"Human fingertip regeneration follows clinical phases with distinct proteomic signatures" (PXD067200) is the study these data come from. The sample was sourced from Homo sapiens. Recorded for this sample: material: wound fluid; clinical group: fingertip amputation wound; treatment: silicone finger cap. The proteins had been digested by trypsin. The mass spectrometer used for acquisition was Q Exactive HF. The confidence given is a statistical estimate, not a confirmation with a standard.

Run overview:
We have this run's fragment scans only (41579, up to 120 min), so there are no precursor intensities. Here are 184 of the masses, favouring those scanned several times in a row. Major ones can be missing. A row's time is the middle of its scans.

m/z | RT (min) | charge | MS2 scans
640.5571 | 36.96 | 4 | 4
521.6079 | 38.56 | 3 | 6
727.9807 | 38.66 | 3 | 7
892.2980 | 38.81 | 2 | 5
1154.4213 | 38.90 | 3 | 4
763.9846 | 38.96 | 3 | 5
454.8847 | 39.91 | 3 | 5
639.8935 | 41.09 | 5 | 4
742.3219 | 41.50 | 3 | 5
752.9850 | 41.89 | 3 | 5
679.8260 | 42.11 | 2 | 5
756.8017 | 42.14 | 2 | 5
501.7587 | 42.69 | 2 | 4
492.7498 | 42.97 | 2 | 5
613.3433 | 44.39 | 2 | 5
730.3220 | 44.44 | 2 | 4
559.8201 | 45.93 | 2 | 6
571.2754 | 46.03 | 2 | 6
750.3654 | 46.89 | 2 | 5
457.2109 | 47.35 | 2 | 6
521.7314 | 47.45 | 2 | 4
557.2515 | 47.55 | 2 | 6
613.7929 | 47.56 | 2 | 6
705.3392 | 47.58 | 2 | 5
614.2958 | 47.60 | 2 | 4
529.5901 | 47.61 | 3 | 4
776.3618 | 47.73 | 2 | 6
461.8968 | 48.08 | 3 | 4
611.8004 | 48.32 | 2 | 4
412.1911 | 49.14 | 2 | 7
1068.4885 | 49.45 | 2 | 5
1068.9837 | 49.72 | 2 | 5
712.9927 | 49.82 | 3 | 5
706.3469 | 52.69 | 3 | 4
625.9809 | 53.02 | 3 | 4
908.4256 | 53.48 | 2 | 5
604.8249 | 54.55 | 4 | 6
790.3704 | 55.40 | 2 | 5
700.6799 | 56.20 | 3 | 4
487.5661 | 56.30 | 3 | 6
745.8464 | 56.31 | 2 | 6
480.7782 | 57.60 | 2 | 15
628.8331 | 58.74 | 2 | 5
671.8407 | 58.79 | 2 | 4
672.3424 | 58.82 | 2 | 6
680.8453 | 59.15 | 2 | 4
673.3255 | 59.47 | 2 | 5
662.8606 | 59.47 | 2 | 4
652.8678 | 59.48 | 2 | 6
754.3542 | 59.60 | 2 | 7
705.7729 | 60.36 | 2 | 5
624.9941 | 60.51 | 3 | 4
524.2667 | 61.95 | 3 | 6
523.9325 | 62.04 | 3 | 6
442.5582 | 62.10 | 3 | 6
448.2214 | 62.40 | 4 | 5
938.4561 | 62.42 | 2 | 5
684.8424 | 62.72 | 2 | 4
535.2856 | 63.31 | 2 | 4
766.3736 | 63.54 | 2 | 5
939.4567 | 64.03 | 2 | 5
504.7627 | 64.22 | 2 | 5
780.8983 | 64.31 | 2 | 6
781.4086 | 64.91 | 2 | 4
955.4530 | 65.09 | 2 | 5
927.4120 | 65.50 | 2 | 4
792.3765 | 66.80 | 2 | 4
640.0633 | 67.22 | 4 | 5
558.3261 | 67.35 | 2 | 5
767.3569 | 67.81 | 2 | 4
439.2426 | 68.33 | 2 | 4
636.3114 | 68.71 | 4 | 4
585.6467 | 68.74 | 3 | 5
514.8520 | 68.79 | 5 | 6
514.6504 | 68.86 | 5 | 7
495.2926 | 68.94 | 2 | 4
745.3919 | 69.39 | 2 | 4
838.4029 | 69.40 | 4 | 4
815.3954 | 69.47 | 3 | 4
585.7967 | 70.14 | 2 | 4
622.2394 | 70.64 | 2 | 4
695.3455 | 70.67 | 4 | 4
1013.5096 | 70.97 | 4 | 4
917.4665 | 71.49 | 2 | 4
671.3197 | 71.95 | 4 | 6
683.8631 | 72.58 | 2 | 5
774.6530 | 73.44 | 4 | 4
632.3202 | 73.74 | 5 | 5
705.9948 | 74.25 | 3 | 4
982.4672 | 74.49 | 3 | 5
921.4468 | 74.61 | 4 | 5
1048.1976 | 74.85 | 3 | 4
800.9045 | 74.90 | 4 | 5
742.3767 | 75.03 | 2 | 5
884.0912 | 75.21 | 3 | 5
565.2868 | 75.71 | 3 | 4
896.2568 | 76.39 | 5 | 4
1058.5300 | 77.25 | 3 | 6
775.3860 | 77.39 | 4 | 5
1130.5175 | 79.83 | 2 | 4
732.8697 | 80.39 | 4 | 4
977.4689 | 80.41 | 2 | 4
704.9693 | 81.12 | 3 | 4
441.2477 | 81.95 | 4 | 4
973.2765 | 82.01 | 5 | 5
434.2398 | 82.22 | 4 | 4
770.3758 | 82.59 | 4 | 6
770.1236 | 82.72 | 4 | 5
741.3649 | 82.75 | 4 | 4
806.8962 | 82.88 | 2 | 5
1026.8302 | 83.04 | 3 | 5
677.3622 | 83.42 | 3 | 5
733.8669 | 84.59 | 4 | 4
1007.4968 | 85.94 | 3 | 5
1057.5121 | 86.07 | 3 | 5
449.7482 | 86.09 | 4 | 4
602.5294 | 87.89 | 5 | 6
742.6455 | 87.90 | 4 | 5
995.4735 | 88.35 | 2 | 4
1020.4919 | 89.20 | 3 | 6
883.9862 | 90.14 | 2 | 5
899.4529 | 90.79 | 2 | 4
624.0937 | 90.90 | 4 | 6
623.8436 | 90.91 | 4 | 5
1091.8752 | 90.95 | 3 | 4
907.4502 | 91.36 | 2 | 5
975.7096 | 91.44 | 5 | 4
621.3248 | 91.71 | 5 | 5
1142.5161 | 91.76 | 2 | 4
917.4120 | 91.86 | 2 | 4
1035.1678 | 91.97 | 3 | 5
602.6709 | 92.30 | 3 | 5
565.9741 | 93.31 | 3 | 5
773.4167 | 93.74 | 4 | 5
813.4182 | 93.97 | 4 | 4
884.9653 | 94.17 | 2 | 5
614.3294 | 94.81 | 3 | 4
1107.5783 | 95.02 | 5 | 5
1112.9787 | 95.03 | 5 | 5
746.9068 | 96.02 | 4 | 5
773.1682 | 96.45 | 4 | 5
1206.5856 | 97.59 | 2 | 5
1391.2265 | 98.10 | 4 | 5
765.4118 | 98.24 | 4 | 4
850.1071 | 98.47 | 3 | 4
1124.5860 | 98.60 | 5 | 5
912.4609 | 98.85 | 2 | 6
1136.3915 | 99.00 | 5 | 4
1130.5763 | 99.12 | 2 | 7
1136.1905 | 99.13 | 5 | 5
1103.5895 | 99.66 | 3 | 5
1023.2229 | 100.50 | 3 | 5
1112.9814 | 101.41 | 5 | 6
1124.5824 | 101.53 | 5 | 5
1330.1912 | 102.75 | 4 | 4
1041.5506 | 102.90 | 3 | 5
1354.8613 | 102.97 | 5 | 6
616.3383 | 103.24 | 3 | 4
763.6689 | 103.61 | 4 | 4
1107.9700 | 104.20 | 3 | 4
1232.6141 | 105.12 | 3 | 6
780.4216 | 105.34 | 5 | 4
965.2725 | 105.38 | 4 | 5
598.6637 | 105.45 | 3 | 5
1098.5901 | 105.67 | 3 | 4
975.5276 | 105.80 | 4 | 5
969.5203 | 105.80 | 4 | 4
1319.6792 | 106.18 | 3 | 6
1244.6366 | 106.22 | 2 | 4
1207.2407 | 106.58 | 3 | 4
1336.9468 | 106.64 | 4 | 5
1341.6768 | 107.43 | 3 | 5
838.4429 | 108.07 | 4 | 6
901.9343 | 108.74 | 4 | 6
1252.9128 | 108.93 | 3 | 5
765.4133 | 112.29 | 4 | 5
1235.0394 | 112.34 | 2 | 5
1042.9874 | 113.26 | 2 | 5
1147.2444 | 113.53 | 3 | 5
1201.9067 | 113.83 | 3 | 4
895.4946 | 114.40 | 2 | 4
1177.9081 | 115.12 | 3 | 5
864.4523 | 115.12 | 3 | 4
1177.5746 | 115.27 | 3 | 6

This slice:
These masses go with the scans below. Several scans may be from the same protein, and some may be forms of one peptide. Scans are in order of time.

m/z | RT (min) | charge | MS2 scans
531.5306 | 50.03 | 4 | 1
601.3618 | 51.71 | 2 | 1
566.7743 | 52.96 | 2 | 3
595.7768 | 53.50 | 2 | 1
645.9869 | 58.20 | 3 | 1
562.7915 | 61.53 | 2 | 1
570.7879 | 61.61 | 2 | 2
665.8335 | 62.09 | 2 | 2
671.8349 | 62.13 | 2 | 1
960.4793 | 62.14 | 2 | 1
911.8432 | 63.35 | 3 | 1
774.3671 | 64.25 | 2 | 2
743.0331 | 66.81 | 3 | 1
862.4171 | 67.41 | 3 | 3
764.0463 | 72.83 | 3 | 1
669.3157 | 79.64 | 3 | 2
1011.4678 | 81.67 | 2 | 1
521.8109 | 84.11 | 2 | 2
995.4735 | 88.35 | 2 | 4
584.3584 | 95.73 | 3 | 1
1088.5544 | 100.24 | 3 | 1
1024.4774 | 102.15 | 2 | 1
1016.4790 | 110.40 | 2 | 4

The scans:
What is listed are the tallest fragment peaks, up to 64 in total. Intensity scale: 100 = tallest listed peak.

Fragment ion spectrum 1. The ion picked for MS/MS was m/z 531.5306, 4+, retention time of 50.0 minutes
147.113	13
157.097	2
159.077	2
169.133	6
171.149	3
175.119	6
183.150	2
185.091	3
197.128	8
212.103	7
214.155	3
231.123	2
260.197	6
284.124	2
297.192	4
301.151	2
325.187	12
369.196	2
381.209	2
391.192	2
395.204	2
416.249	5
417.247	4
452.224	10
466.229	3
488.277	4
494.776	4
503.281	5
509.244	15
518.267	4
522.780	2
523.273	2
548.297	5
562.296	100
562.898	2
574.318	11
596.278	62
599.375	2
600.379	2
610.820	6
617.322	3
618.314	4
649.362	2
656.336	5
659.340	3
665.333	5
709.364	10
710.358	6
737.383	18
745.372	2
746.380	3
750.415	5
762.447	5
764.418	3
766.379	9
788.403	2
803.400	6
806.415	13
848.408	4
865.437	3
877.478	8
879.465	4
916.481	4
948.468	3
Matched peaks:
ion	m/z
y1 +R	175.12
y3 +GY	395.20
y4 +G	452.22
y5 +G	509.24
y6 +S	596.28
y7 +I	709.36
y8 +P	806.42
y19^3	656.34
b10^2	562.30
b11^2 +P	610.82
b12^2 +P	659.34
b14^2 +PI	764.42
y8-H2O	788.40
b7-NH3	766.38
b9-NH3^2	518.27
int PS-CO	157.10
int PS	185.09
Rank 1: REEAPSLRP(+15.99)APPPISGGGYR, 40%; REEAP(+15.99)SLRPAPPPISGGGYR, 30%
The site of the modification is ambiguous.

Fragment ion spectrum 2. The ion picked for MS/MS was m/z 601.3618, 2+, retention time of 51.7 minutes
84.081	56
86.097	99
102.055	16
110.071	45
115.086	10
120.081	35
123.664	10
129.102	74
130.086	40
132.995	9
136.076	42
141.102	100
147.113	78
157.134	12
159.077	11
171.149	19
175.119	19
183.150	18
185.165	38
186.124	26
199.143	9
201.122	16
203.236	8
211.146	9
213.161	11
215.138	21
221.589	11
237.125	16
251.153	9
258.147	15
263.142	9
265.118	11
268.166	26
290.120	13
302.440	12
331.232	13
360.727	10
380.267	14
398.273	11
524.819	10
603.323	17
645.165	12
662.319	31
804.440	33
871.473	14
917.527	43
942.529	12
Matched peaks:
ion	m/z
y1 +K	147.11
y3 +AI	331.23
y8	804.44
y9 +L	917.53
b3 +K(+57.02)VL	398.27
b8	871.47
b9 +A	942.53
y1-H2O	129.10
y1-NH3	130.09
b2-NH3	268.17
b3-H2O	380.27
K-NH3 immonium	84.08
L/I immonium	86.10
Rank 1: K(+57.02)VLTSLGDAIK, 85%; (+57.02)-KVLTSLGDAIK, 5%
The site of the modification is ambiguous.

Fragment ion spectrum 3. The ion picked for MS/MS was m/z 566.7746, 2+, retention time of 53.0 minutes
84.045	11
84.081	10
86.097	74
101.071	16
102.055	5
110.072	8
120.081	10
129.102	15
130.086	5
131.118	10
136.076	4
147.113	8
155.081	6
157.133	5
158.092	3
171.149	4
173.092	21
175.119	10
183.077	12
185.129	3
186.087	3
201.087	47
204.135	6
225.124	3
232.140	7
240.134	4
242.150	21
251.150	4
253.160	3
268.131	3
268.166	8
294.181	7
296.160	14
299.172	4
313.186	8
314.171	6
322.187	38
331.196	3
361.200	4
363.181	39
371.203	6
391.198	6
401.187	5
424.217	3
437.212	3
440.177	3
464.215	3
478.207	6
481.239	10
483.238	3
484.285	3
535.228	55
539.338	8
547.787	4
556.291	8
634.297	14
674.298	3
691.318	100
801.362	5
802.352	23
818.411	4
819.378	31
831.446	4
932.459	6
Matched peaks:
ion	m/z
y1 +R	175.12
y2 +G	232.14
y3 +M	363.18
y4 +D	478.21
y5 +G	535.23
y6 +V	634.30
y7 +G	691.32
y8 +Q	819.38
y9 +L	932.46
b2 +EA	201.09
b3 +L	314.17
y1-NH3	158.09
y7-NH3	674.30
y8-H2O	801.36
y8-NH3	802.35
y8-H2O^2	401.19
b2-H2O	183.08
b3-H2O	296.16
b4-H2O	424.22
b5-H2O	481.24
a1	102.06
a2	173.09
int AL-CO	157.13
int AL	185.13
int QG	186.09
int LQ	242.15
int LQG	299.17
int ALQ	313.19
E-H2O immonium	84.05
L/I immonium	86.10
Q immonium	101.07
Rank 1: EALQGVGDMGR, 99%

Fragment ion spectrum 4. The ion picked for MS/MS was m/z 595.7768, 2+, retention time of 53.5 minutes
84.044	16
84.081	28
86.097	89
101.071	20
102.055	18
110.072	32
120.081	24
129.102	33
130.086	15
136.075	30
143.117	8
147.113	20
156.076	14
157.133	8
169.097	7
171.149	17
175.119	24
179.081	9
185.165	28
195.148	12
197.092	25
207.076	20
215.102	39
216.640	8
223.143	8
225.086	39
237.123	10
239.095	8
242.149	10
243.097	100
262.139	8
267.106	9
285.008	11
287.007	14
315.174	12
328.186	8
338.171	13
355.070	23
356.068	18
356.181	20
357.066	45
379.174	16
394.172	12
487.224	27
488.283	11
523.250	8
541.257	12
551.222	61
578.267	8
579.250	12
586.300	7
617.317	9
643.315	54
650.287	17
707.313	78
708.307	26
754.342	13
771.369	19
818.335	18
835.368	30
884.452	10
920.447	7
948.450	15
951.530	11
Matched peaks:
ion	m/z
y1 +R	175.12
y3 +M(+15.99)G	379.17
y5 +GD	551.22
y6 +V	650.29
y7 +G	707.31
y8 +Q	835.37
y9 +L	948.45
b2 +(+42.01)-EA	243.10
b3 +L	356.18
b5 +QG	541.26
y3-CH4SO	315.17
y5-CH4SO	487.22
y5-H2O^2	267.11
y7-CH4SO	643.32
y8-CH4SO	771.37
y8-NH3	818.34
y9-CH4SO	884.45
b2-H2O	225.09
b3-H2O	338.17
b5-H2O	523.25
a2	215.10
a3	328.19
int LQ	242.15
E-H2O immonium	84.04
L/I immonium	86.10
Q immonium	101.07
E immonium	102.06
Rank 1: (+42.01)-EALQGVGDM(+15.99)GR, 65%

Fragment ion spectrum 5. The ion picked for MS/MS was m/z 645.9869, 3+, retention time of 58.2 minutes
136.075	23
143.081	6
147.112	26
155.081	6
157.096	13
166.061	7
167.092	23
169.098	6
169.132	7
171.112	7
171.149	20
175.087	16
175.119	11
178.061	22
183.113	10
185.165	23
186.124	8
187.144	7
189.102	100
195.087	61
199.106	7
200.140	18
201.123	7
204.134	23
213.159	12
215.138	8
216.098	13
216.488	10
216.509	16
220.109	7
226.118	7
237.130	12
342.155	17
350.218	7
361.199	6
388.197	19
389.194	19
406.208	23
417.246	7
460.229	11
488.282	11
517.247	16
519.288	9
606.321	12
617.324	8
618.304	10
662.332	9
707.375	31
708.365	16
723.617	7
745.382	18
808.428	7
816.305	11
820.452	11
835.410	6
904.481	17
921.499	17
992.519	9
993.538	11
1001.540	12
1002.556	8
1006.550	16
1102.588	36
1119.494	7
Matched peaks:
ion	m/z
y1 +K	147.11
y2 +G	204.13
y3 +W(+15.99)	406.21
y4 +L	519.29
y5 +S	606.32
y6 +T	707.38
y7 +I	820.45
y8 +T	921.50
b2 +GH	195.09
b3 +F	342.16
b7	816.31
y2-H2O	186.12
y3-H2O	388.20
y8-NH3	904.48
a2	167.09
Rank 1: GHFTEEDKATITSLW(+15.99)GK, 90%

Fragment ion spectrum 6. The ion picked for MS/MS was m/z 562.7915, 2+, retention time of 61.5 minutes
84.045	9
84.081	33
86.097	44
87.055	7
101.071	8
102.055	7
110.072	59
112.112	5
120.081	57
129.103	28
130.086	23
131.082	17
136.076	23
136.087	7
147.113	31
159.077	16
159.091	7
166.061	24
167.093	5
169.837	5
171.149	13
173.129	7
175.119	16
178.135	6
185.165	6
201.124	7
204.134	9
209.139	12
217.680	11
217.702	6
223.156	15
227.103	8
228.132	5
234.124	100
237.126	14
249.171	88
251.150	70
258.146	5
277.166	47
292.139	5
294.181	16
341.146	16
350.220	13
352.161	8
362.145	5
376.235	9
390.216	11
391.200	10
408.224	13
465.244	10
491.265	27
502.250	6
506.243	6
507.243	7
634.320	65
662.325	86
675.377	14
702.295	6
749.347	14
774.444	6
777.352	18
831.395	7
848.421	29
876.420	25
Matched peaks:
ion	m/z
y1 +K	147.11
y2 +F	294.18
y3 +N	408.22
y5 +PE	634.32
y6 +D	749.35
y7 +V	848.42
b2 +(+26.02)-LH	277.17
b3 +V	376.24
b4 +D	491.27
b7 +PEN	831.40
y1-H2O	129.10
y1-NH3	130.09
y3-H2O	390.22
y3-NH3	391.20
a1	112.11
a2	249.17
int PE	227.10
int PEN	341.15
int HVD	352.16
E-H2O immonium	84.05
K-NH3 immonium	84.08
L/I immonium	86.10
N immonium	87.06
E immonium	102.06
H immonium	110.07
F immonium	120.08
Rank 1: (+26.02)-LHVDPENFK, 85%

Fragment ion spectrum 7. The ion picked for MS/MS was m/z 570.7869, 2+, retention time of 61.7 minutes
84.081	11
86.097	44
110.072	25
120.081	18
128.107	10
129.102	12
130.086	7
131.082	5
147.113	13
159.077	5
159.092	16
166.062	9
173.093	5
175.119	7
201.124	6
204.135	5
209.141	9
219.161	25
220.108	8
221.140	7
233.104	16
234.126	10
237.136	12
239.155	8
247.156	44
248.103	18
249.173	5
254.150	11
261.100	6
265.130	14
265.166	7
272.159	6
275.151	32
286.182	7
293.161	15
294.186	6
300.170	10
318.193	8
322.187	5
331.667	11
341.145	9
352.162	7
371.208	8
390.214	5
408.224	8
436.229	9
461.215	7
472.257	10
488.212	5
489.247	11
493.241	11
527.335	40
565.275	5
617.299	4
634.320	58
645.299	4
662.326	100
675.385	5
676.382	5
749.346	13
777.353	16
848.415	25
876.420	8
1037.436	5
Against scan 6, this peptide measures about 15.99 Da heavier. Recurring here: that scan's y1, y3, y5, y6 and y7. Shifted by that mass: that scan's b2 to 293.16.
Matched peaks:
ion	m/z
y1 +K	147.11
y3 +NF	408.22
y5 +PE	634.32
y6 +D	749.35
y7 +V	848.42
y8^2 +H	493.24
b2 +(+42.01)-LH	293.16
y1-H2O	129.10
y1-NH3	130.09
y3-H2O	390.21
y5-NH3	617.30
b2-H2O	275.15
b4-H2O	489.25
a1	128.11
a2	265.17
int PEN	341.15
int HVD	352.16
int PENF	488.21
K-NH3 immonium	84.08
L/I immonium	86.10
H immonium	110.07
F immonium	120.08
Rank 1: (+42.01)-LHVDPENFK, 90%

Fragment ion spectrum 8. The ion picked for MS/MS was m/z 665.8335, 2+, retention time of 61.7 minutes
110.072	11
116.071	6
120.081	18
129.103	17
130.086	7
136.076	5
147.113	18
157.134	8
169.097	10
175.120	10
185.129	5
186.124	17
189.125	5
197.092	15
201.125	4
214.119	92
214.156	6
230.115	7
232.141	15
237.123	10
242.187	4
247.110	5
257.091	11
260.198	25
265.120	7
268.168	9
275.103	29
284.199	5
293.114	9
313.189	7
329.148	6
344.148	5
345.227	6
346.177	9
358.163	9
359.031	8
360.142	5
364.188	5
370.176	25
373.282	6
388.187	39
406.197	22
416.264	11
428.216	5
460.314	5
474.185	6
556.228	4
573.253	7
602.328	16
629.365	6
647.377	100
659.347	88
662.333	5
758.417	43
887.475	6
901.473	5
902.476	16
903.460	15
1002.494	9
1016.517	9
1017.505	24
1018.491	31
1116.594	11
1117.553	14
Matched peaks:
ion	m/z
y1 +R	175.12
y2 +G	232.14
y3 +L	345.23
y10	1018.49
y11 +V	1117.55
b2 +VN	214.12
b3 +V	313.19
b2-NH3	197.09
a2	186.12
int VE(+14.02)D	358.16
Rank 1: VNVE(+14.02)DAGGETLGR, 15%; VNVEDAGGE(+14.02)TLGR, 10%
The site of the modification is ambiguous.

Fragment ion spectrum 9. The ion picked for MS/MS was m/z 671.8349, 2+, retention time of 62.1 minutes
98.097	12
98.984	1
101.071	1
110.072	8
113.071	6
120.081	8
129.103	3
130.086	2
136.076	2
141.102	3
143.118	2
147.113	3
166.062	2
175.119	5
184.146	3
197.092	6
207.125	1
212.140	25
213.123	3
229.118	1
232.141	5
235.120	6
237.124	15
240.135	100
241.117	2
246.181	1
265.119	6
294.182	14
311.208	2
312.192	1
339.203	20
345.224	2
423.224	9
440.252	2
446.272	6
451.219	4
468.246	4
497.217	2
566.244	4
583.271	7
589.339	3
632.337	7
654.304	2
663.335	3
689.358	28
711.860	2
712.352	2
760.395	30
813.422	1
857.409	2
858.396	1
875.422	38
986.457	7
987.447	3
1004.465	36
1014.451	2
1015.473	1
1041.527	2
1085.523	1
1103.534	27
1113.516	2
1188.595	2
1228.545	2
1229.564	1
Matched peaks:
ion	m/z
y1 +R	175.12
y2 +G	232.14
y3 +L	345.22
y4 +T	446.27
y6 +GE	632.34
y7 +G	689.36
y8 +A	760.40
y9 +D	875.42
y10 +E	1004.47
y11 +V	1103.53
b2 +(+26.02)-VN	240.14
b3 +V	339.20
b4 +E	468.25
b5 +D	583.27
b6 +A	654.30
y9-H2O	857.41
y9-NH3	858.40
y10-H2O	986.46
y10-NH3	987.45
y11-H2O	1085.52
b4-NH3	451.22
b5-NH3	566.24
a1	98.10
a2	212.14
a3	311.21
a4	440.25
int VE	229.12
Rank 1: (+26.02)-VNVEDAGGETLGR, 80%

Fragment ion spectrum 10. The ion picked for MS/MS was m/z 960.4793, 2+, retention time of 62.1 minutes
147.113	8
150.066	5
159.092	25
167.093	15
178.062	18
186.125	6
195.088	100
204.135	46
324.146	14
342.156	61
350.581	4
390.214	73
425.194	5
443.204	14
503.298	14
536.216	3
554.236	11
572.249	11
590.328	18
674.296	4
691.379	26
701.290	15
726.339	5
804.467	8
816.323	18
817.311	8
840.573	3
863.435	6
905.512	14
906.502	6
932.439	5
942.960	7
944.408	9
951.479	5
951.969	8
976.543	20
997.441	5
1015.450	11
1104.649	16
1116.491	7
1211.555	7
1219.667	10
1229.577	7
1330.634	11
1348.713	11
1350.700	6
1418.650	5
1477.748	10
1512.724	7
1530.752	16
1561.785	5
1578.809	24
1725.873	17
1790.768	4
Against scan 5, the neutral mass is about 15.99 Da lighter. The peaks in common include that scan's b2, b3, b7, y1 and y2. Shifted by that mass: that scan's y3 to 390.21, y4 to 503.30, y5 to 590.33, y6 to 691.38, y7 to 804.47.
Matched peaks:
ion	m/z
y1 +K	147.11
y2 +G	204.14
y3 +W	390.21
y4 +L	503.30
y5 +S	590.33
y6 +T	691.38
y7 +I	804.47
y8 +T	905.51
y9 +A	976.54
y10 +K	1104.65
y11 +D	1219.67
y12 +E	1348.71
y13 +E	1477.75
y14 +T	1578.81
y15 +F	1725.87
y15^2	863.44
b2 +GH	195.09
b3 +F	342.16
b4 +T	443.20
b5 +E	572.25
b6 +E	701.29
b7 +D	816.32
b8 +K	944.41
b9 +A	1015.45
b10 +T	1116.49
b11 +I	1229.58
b12 +T	1330.63
b14 +SL	1530.75
y2-H2O	186.13
y14-NH3	1561.79
b3-H2O	324.15
b4-H2O	425.19
b5-H2O	554.24
b9-H2O	997.44
b11-H2O	1211.56
b14-H2O	1512.72
a2	167.09
precursor-H2O^2	951.48
precursor-NH3^2	951.97
W immonium	159.09
Rank 1: GHFTEEDKATITSLWGK, 99%

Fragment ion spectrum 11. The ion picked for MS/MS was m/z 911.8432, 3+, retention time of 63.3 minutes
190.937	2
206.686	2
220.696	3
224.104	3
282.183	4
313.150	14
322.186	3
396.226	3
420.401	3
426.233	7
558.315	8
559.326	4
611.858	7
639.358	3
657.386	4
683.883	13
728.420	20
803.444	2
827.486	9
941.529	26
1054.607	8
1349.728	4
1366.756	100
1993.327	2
Matched peaks: -
Rank 1: none found

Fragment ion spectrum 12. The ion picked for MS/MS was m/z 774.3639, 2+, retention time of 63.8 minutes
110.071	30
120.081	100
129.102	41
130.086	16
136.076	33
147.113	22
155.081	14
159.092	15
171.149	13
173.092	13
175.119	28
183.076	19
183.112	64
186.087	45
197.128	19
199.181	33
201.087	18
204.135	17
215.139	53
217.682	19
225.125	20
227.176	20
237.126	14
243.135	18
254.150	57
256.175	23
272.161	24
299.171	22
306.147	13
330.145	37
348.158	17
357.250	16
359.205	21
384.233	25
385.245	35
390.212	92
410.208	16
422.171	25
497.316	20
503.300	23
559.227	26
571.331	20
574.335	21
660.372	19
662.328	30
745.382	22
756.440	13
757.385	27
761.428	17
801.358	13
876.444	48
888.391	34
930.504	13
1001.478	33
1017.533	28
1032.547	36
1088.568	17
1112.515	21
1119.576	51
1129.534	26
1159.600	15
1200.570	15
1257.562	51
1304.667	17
Matched peaks:
ion	m/z
y1 +K	147.11
y3 +C(+57.02)D	422.17
y4 +H	559.23
y6 +EL	801.36
y7 +S	888.39
y8 +L	1001.48
y9 +Q	1129.53
y10 +A	1200.57
b2 +(+42.01)-GT	201.09
b3 +F	348.16
y1-H2O	129.10
y1-NH3	130.09
y9-NH3	1112.52
b2-H2O	183.08
b3-H2O	330.15
a2	173.09
H immonium	110.07
F immonium	120.08
Rank 1: (+42.01)-GTFAQLSELHC(+57.02)DK, 60%

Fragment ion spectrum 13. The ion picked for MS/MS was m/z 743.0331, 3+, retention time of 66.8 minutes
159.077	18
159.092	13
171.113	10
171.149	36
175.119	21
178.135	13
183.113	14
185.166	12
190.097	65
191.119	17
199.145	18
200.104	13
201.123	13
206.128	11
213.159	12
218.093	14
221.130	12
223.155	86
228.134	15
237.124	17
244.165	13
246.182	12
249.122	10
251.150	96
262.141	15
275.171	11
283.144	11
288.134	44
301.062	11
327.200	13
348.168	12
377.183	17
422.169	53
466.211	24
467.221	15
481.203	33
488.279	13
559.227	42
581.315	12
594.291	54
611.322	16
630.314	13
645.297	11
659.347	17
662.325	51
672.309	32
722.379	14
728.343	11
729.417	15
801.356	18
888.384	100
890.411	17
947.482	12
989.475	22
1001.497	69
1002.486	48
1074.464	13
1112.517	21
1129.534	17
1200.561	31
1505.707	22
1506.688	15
Matched peaks:
ion	m/z
y2 +DK	262.14
y3 +C(+57.02)	422.17
y4 +H	559.23
y5 +L	672.31
y6 +E	801.36
y7 +S	888.38
y9 +QL	1129.53
y10 +A	1200.56
y13 +GTF	1505.71
b2 +HL	251.15
b4 +DD	481.20
b5 +L	594.29
b6 +K	722.38
y9-NH3	1112.52
b3-H2O	348.17
a2	223.16
int GT	159.08
int LS-H2O	183.11
int AQ	200.10
int LS	201.12
int TF-CO	221.13
int TF	249.12
int GTFA	377.18
int SELH	467.22
Rank 1: HLDDLKGTFAQLSELHC(+57.02)DK, 99%

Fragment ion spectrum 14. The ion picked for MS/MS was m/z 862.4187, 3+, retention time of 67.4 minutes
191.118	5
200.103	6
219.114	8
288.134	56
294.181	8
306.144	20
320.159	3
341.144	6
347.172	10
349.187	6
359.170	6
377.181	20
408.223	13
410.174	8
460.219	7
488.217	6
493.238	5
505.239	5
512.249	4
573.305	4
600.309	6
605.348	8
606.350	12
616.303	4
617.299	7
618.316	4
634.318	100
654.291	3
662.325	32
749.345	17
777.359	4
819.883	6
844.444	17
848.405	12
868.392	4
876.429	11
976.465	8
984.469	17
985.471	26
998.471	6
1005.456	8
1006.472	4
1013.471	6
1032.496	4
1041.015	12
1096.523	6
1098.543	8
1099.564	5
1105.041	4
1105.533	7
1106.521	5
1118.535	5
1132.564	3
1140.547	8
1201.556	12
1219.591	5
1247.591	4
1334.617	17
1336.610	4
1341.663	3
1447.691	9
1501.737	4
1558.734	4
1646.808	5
Relative to scan 7, this peptide measures about 1444.68 Da heavier. The peaks in common include scan 7's y3, y5, y6, y7 and y8^2.
Matched peaks:
ion	m/z
y2 +FK	294.18
y3 +N	408.22
y5 +PE	634.32
y6 +D	749.35
y7 +V	848.41
y8 +H	985.47
y8^2	493.24
y9 +L	1098.54
y11 +DK	1341.66
y13^2 +HC(+57.02)	819.88
y14^2 +L	876.43
y16^2 +SE	984.47
y17^2 +L	1041.02
y18^2 +Q	1105.04
y19^2 +A	1140.55
b3 +GTF	306.14
b4 +A	377.18
b5 +Q	505.24
b6 +L	618.32
b17^2	976.47
y5-H2O	616.30
y5-NH3	617.30
y11-H2O^2	662.33
y17-NH3^2	1032.50
y18-NH3^2	1096.52
b3-H2O	288.13
b4-H2O	359.17
b5-NH3	488.22
b6-H2O	600.31
a4	349.19
int FA-CO	191.12
int AQ	200.10
int FA	219.11
int TFA	320.16
int PEN	341.14
int FAQ	347.17
Rank 1: GTFAQLSELHC(+57.02)DKLHVDPENFK, 99%

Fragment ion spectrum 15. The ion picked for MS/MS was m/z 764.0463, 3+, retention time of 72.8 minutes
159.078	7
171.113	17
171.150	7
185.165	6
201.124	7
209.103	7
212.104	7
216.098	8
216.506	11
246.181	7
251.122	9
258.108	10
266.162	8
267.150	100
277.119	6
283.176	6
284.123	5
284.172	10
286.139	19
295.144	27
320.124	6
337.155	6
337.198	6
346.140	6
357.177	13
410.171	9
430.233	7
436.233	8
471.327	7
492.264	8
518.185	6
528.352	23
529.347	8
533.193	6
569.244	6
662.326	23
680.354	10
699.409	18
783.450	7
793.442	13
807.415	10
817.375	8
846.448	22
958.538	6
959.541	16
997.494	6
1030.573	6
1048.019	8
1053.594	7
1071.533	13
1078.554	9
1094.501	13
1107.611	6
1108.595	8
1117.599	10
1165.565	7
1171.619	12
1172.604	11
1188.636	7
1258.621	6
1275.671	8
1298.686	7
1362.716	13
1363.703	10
Matched peaks:
ion	m/z
y2 +VK	246.18
y4 +PK(+57.02)	528.35
y6 +GN	699.41
y7 +M(+15.99)	846.45
y8 +I	959.54
y9 +A	1030.57
y10 +S	1117.60
y11 +A	1188.64
y12 +S	1275.67
y13 +S	1362.72
b2 +FF	295.14
b3 +D	410.17
y11-NH3	1171.62
a2	267.15
int SA	159.08
int LS	201.12
int NP	212.10
int PK(+57.02)	283.18
Rank 1: FFDSFGNLSSASAIM(+15.99)GNPK(+57.02)VK, 70%

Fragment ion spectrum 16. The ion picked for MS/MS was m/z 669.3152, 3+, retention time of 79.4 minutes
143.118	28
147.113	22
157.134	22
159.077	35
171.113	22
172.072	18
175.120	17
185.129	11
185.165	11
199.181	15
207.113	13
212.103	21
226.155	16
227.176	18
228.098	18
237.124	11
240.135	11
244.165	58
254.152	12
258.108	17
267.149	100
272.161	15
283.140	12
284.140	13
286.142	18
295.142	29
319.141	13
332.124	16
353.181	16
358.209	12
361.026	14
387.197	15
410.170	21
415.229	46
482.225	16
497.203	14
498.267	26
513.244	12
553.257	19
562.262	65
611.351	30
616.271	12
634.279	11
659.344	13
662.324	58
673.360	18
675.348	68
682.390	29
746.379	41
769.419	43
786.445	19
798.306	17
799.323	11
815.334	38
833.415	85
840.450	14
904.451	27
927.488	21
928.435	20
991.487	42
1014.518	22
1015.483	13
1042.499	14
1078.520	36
Matched peaks:
ion	m/z
y1 +K	147.11
y2 +P	244.17
y3 +N	358.21
y4 +G	415.23
y5 +M(+15.99)	562.26
y6 +I	675.35
y7 +A	746.38
y8 +S	833.42
y9 +A	904.45
y10 +S	991.49
y11 +S	1078.52
b2 +FF	295.14
b3 +D	410.17
b4 +S	497.20
b7 +FGN	815.33
y2-H2O	226.16
y5-CH4SO	498.27
y6-CH4SO	611.35
y7-CH4SO	682.39
y8-CH4SO	769.42
y9-CH4SO	840.45
y10-CH4SO	927.49
y11-CH4SO	1014.52
b7-NH3	798.31
a2	267.15
int AI-CO	157.13
int SA	159.08
int GN	172.07
int AI	185.13
int NP	212.10
int SAI-H2O	254.15
int SAI	272.16
int FGN	319.14
Rank 1: FFDSFGNLSSASAIM(+15.99)GNPK, 99%

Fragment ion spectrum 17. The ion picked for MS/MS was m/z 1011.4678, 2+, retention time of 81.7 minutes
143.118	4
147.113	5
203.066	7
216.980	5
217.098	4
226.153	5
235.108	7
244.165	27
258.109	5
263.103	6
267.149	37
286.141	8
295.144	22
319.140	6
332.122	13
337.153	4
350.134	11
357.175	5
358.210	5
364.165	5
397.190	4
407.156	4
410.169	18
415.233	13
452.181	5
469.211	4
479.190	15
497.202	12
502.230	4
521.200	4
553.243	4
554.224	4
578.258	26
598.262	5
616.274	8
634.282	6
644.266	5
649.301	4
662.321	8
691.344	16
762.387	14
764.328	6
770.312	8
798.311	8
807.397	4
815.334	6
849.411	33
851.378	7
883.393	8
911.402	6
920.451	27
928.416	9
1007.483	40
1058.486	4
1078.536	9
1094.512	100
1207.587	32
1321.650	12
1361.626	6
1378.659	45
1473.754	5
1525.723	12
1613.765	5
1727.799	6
Relative to scan 16, this peptide measures about 16.00 Da heavier. The peaks in common include scan 16's b2, b3, b4, b7, y1, y2, y3 and y4. Shifted by that mass: that scan's y5 to 578.26, y6 to 691.34, y7 to 762.39, y8 to 849.41, y9 to 920.45.
Matched peaks:
ion	m/z
y1 +K	147.11
y2 +P	244.17
y3 +N	358.21
y4 +G	415.23
y5 +M(+31.99)	578.26
y6 +I	691.34
y7 +A	762.39
y8 +S	849.41
y9 +A	920.45
y10 +S	1007.48
y11 +S	1094.51
y12 +L	1207.59
y13 +N	1321.65
y14 +G	1378.66
y15 +F	1525.72
y17 +DS	1727.80
b2 +FF	295.14
b3 +D	410.17
b4 +S	497.20
b5 +F	644.27
b7 +GN	815.33
b8 +L	928.42
y2-H2O	226.15
y14-NH3	1361.63
b4-H2O	479.19
b7-NH3	798.31
b8-NH3	911.40
a2	267.15
a5	616.27
int DS	203.07
int SF-H2O	217.10
int SF	235.11
int FD	263.10
int FGN	319.14
int FDS-H2O	332.12
int FDS	350.13
int DSFG	407.16
Rank 1: FFDSFGNLSSASAIM(+31.99)GNPK, 90%

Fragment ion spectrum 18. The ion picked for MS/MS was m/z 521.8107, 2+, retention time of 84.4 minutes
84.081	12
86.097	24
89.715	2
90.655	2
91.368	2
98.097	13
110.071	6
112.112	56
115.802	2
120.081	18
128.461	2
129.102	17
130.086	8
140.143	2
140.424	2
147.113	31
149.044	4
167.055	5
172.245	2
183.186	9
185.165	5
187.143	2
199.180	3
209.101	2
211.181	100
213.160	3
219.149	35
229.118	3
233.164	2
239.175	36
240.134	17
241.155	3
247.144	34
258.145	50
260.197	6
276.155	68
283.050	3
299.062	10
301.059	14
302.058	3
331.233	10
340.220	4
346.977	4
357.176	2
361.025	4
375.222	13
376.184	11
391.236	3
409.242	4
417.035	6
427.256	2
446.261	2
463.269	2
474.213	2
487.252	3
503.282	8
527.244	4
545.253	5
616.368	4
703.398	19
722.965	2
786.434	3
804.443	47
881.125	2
Compared with scan 2, the neutral mass is about 159.10 Da lighter. Recurring here: scan 2's y1, y3 and y8. Shifted by that mass: that scan's b3 to 239.18 (b2 here).
Matched peaks:
ion	m/z
y1 +K	147.11
y2 +I	260.20
y3 +A	331.23
y4 +D	446.26
y5 +G	503.28
y6 +L	616.37
y7 +S	703.40
y8 +T	804.44
b2 +(+26.02)-VL	239.18
b3 +T	340.22
b4 +S	427.26
y1-H2O	129.10
y1-NH3	130.09
y8-H2O	786.43
b4-H2O	409.24
a1	98.10
a2	211.18
int SLG-H2O	240.13
int SLG	258.15
int LGDA	357.18
K-NH3 immonium	84.08
L/I immonium	86.10
Rank 1: (+26.02)-VLTSLGDAIK, 80%

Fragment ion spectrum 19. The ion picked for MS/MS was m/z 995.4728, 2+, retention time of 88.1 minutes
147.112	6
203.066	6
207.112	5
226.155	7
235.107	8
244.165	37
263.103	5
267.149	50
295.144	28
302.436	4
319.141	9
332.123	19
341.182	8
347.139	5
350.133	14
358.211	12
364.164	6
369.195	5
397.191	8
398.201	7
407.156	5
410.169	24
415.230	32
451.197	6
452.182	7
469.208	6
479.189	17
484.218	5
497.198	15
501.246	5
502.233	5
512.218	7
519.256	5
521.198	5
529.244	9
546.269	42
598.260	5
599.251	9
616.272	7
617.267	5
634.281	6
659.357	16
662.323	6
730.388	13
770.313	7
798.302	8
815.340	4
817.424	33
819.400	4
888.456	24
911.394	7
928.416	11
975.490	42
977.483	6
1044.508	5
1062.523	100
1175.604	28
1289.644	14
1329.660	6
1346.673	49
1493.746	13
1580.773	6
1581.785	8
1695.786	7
Against scan 16, the neutral mass is about 15.99 Da lighter. Shared peaks include scan 16's b2, b3, b4, b7, y1, y2, y3 and y4. Moved by the same mass: scan 16's y5 to 546.27, y6 to 659.36, y7 to 730.39, y8 to 817.42, y9 to 888.46.
Matched peaks:
ion	m/z
y1 +K	147.11
y2 +P	244.17
y3 +N	358.21
y4 +G	415.23
y5 +M	546.27
y6 +I	659.36
y7 +A	730.39
y8 +S	817.42
y9 +A	888.46
y10 +S	975.49
y11 +S	1062.52
y12 +L	1175.60
y13 +N	1289.64
y14 +G	1346.67
y15 +F	1493.75
y16 +S	1580.77
y17 +D	1695.79
b2 +FF	295.14
b3 +D	410.17
b4 +S	497.20
b7 +FGN	815.34
b8 +L	928.42
y2-H2O	226.16
y3-NH3	341.18
y4-NH3	398.20
y5-NH3	529.24
y11-H2O	1044.51
y14-NH3	1329.66
b4-H2O	479.19
b7-NH3	798.30
b8-NH3	911.39
a2	267.15
a4	469.21
int DS	203.07
int SF-CO	207.11
int SF	235.11
int FD	263.10
int FGN	319.14
int FDS-H2O	332.12
int FDS	350.13
int DSFG	407.16
y16 iso1	1581.79
Rank 1: FFDSFGNLSSASAIMGNPK, 99%

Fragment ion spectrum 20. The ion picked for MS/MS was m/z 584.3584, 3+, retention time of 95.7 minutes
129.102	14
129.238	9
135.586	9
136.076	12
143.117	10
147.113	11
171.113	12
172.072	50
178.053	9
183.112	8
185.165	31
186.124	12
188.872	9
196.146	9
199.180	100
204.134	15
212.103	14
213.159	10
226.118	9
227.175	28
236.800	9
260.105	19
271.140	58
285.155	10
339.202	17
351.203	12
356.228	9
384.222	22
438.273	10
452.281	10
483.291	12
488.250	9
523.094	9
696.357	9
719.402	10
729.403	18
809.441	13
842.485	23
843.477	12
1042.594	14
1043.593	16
Matched peaks:
ion	m/z
y1 +K	147.11
y2 +G	204.13
y3 +F	351.20
y6 +AIH(+57.02)	729.40
y7 +L	842.49
y9 +TV	1042.59
b2 +LL	227.18
y1-H2O	129.10
y2-H2O	186.12
a2	199.18
int GNV	271.14
int LGN	285.16
int LGNV	384.22
y9 iso1	1043.59
Rank 1: LLGNVLVTVLAIH(+57.02)FGK, 40%

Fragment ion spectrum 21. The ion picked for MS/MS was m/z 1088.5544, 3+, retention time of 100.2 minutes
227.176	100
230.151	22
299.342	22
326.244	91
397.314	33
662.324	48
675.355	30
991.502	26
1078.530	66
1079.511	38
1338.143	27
Matched peaks:
ion	m/z
y6	675.36
y10	991.50
y11 +S	1078.53
b2 +LL	227.18
b3 +V	326.24
Rank 1: LLVVYPWTQRFFDSFGNLSSASAIM(+15.99)GNPK picked at isotope +2, 50%; LLVVYPWTQRFFDSFGN(+0.98)LSSASAIM(+15.99)GNPK picked at isotope +1, 5%
Deamidation and a 13C precursor both add about 1 Da.

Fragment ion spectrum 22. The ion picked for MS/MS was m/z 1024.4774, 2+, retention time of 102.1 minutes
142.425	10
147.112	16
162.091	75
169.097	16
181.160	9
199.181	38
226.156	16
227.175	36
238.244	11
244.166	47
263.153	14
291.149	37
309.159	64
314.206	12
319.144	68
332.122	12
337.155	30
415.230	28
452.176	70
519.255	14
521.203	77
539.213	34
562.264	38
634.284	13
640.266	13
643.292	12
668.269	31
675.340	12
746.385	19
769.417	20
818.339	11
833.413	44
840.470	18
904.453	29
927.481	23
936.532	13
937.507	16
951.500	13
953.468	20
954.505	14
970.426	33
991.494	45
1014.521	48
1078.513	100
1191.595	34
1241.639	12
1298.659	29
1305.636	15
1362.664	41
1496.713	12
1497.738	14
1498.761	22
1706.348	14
Compared with scan 16, this peptide measures about 42.02 Da heavier. Recurring here: scan 16's y4, y5, y6, y7, y8, y9, y10 and y11. Moved by the same mass: that scan's b2 to 337.16, b3 to 452.18, b4 to 539.21.
Matched peaks:
ion	m/z
y1 +K	147.11
y2 +P	244.17
y4 +GN	415.23
y5 +M(+15.99)	562.26
y6 +I	675.34
y7 +A	746.39
y8 +S	833.41
y9 +A	904.45
y10 +S	991.49
y11 +S	1078.51
y12 +L	1191.60
y13 +N	1305.64
y14 +G	1362.66
b2 +(+42.01)-FF	337.16
b3 +D	452.18
b4 +S	539.21
b8	970.43
y2-H2O	226.16
y8-CH4SO	769.42
y10-CH4SO	927.48
y11-CH4SO	1014.52
y13-CH4SO	1241.64
y14-CH4SO	1298.66
b2-H2O	319.14
b4-H2O	521.20
b5-H2O	668.27
a1	162.09
a2	309.16
Rank 1: (+42.01)-FFDSFGNLSSASAIM(+15.99)GNPK, 85%

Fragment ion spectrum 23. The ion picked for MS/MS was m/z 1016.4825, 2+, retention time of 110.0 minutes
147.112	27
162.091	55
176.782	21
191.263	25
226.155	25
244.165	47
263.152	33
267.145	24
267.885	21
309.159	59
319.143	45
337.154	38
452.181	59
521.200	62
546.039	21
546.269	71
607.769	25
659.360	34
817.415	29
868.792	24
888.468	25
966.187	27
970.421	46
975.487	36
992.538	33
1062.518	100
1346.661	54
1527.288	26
Compared with scan 22, the neutral mass is about 15.99 Da lighter. The peaks in common include that scan's b2, b3, b8, y1 and y2. Shifted by that mass: that scan's y5 to 546.27, y6 to 659.36, y8 to 817.42, y9 to 888.47, y10 to 975.49.
Matched peaks:
ion	m/z
y1 +K	147.11
y2 +P	244.17
y5 +MGN	546.27
y6 +I	659.36
y8 +SA	817.42
y9 +A	888.47
y10 +S	975.49
y11 +S	1062.52
y14 +GNL	1346.66
b2 +(+42.01)-FF	337.15
b3 +D	452.18
b8	970.42
y2-H2O	226.16
b2-H2O	319.14
b4-H2O	521.20
a1	162.09
a2	309.16
Rank 1: (+42.01)-FFDSFGNLSSASAIMGNPK, 90%

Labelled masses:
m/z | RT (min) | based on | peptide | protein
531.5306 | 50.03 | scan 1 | REEAPSLRP(+15.99)APPPISGGGYR (only a guess) | FGB, if the peptide is right
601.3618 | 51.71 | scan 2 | K(+57.02)VLTSLGDAIK (site uncertain) | HBG2 (or a close relative)
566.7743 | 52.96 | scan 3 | EALQGVGDMGR | SAA4
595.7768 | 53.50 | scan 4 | (+42.01)-EALQGVGDM(+15.99)GR (uncertain) | SAA4, if the peptide is right
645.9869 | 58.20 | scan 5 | GHFTEEDKATITSLW(+15.99)GK | HBG2 (or a close relative)
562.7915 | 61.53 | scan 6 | (+26.02)-LHVDPENFK | HBG2 (or a close relative)
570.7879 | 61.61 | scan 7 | (+42.01)-LHVDPENFK | HBG2 (or a close relative)
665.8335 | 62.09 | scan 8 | VNVE(+14.02)DAGGETLGR (only a guess) | HBG2 (or a close relative), if the peptide is right
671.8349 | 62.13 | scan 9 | (+26.02)-VNVEDAGGETLGR (uncertain) | HBG2 (or a close relative), if the peptide is right
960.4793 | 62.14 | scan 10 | GHFTEEDKATITSLWGK | HBG2 (or a close relative)
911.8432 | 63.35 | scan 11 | unknown | -
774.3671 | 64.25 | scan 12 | (+42.01)-GTFAQLSELHC(+57.02)DK (uncertain) | HBG2 (or a close relative), if the peptide is right
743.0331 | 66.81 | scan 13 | HLDDLKGTFAQLSELHC(+57.02)DK | HBG2 (or a close relative)
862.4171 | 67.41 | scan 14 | GTFAQLSELHC(+57.02)DKLHVDPENFK | HBG2 (or a close relative)
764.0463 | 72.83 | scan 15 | FFDSFGNLSSASAIM(+15.99)GNPK(+57.02)VK (uncertain) | HBG2 (or a close relative), if the peptide is right
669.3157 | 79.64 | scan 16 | FFDSFGNLSSASAIM(+15.99)GNPK | HBG2 (or a close relative)
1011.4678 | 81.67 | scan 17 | FFDSFGNLSSASAIM(+31.99)GNPK | HBG2 (or a close relative)
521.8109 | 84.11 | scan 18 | (+26.02)-VLTSLGDAIK (uncertain) | HBG2 (or a close relative), if the peptide is right
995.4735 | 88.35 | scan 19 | FFDSFGNLSSASAIMGNPK | HBG2 (or a close relative)
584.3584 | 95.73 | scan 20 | LLGNVLVTVLAIH(+57.02)FGK (only a guess) | HBG2 (or a close relative), if the peptide is right
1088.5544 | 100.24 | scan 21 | LLVVYPWTQRFFDSFGNLSSASAIM(+15.99)GNPK picked at isotope +2 (only a guess) | HBG2 (or a close relative), if the peptide is right
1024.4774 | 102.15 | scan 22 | (+42.01)-FFDSFGNLSSASAIM(+15.99)GNPK | HBG2 (or a close relative)
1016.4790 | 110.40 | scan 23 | (+42.01)-FFDSFGNLSSASAIMGNPK | HBG2 (or a close relative)

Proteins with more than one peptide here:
- Scans 2, 5, 6, 7, 10, 13, 14, 16, 17, 19, 22 and 23: 6 peptides of Hemoglobin subunit gamma-2 (HBG2, P69892). These scans cover residues 2-18, 42-60 and 67-105 of its 147 residues. 5 of the peptides could also come from a close relative. Scans 8, 9, 12, 15, 18, 20 and 21 may belong here too.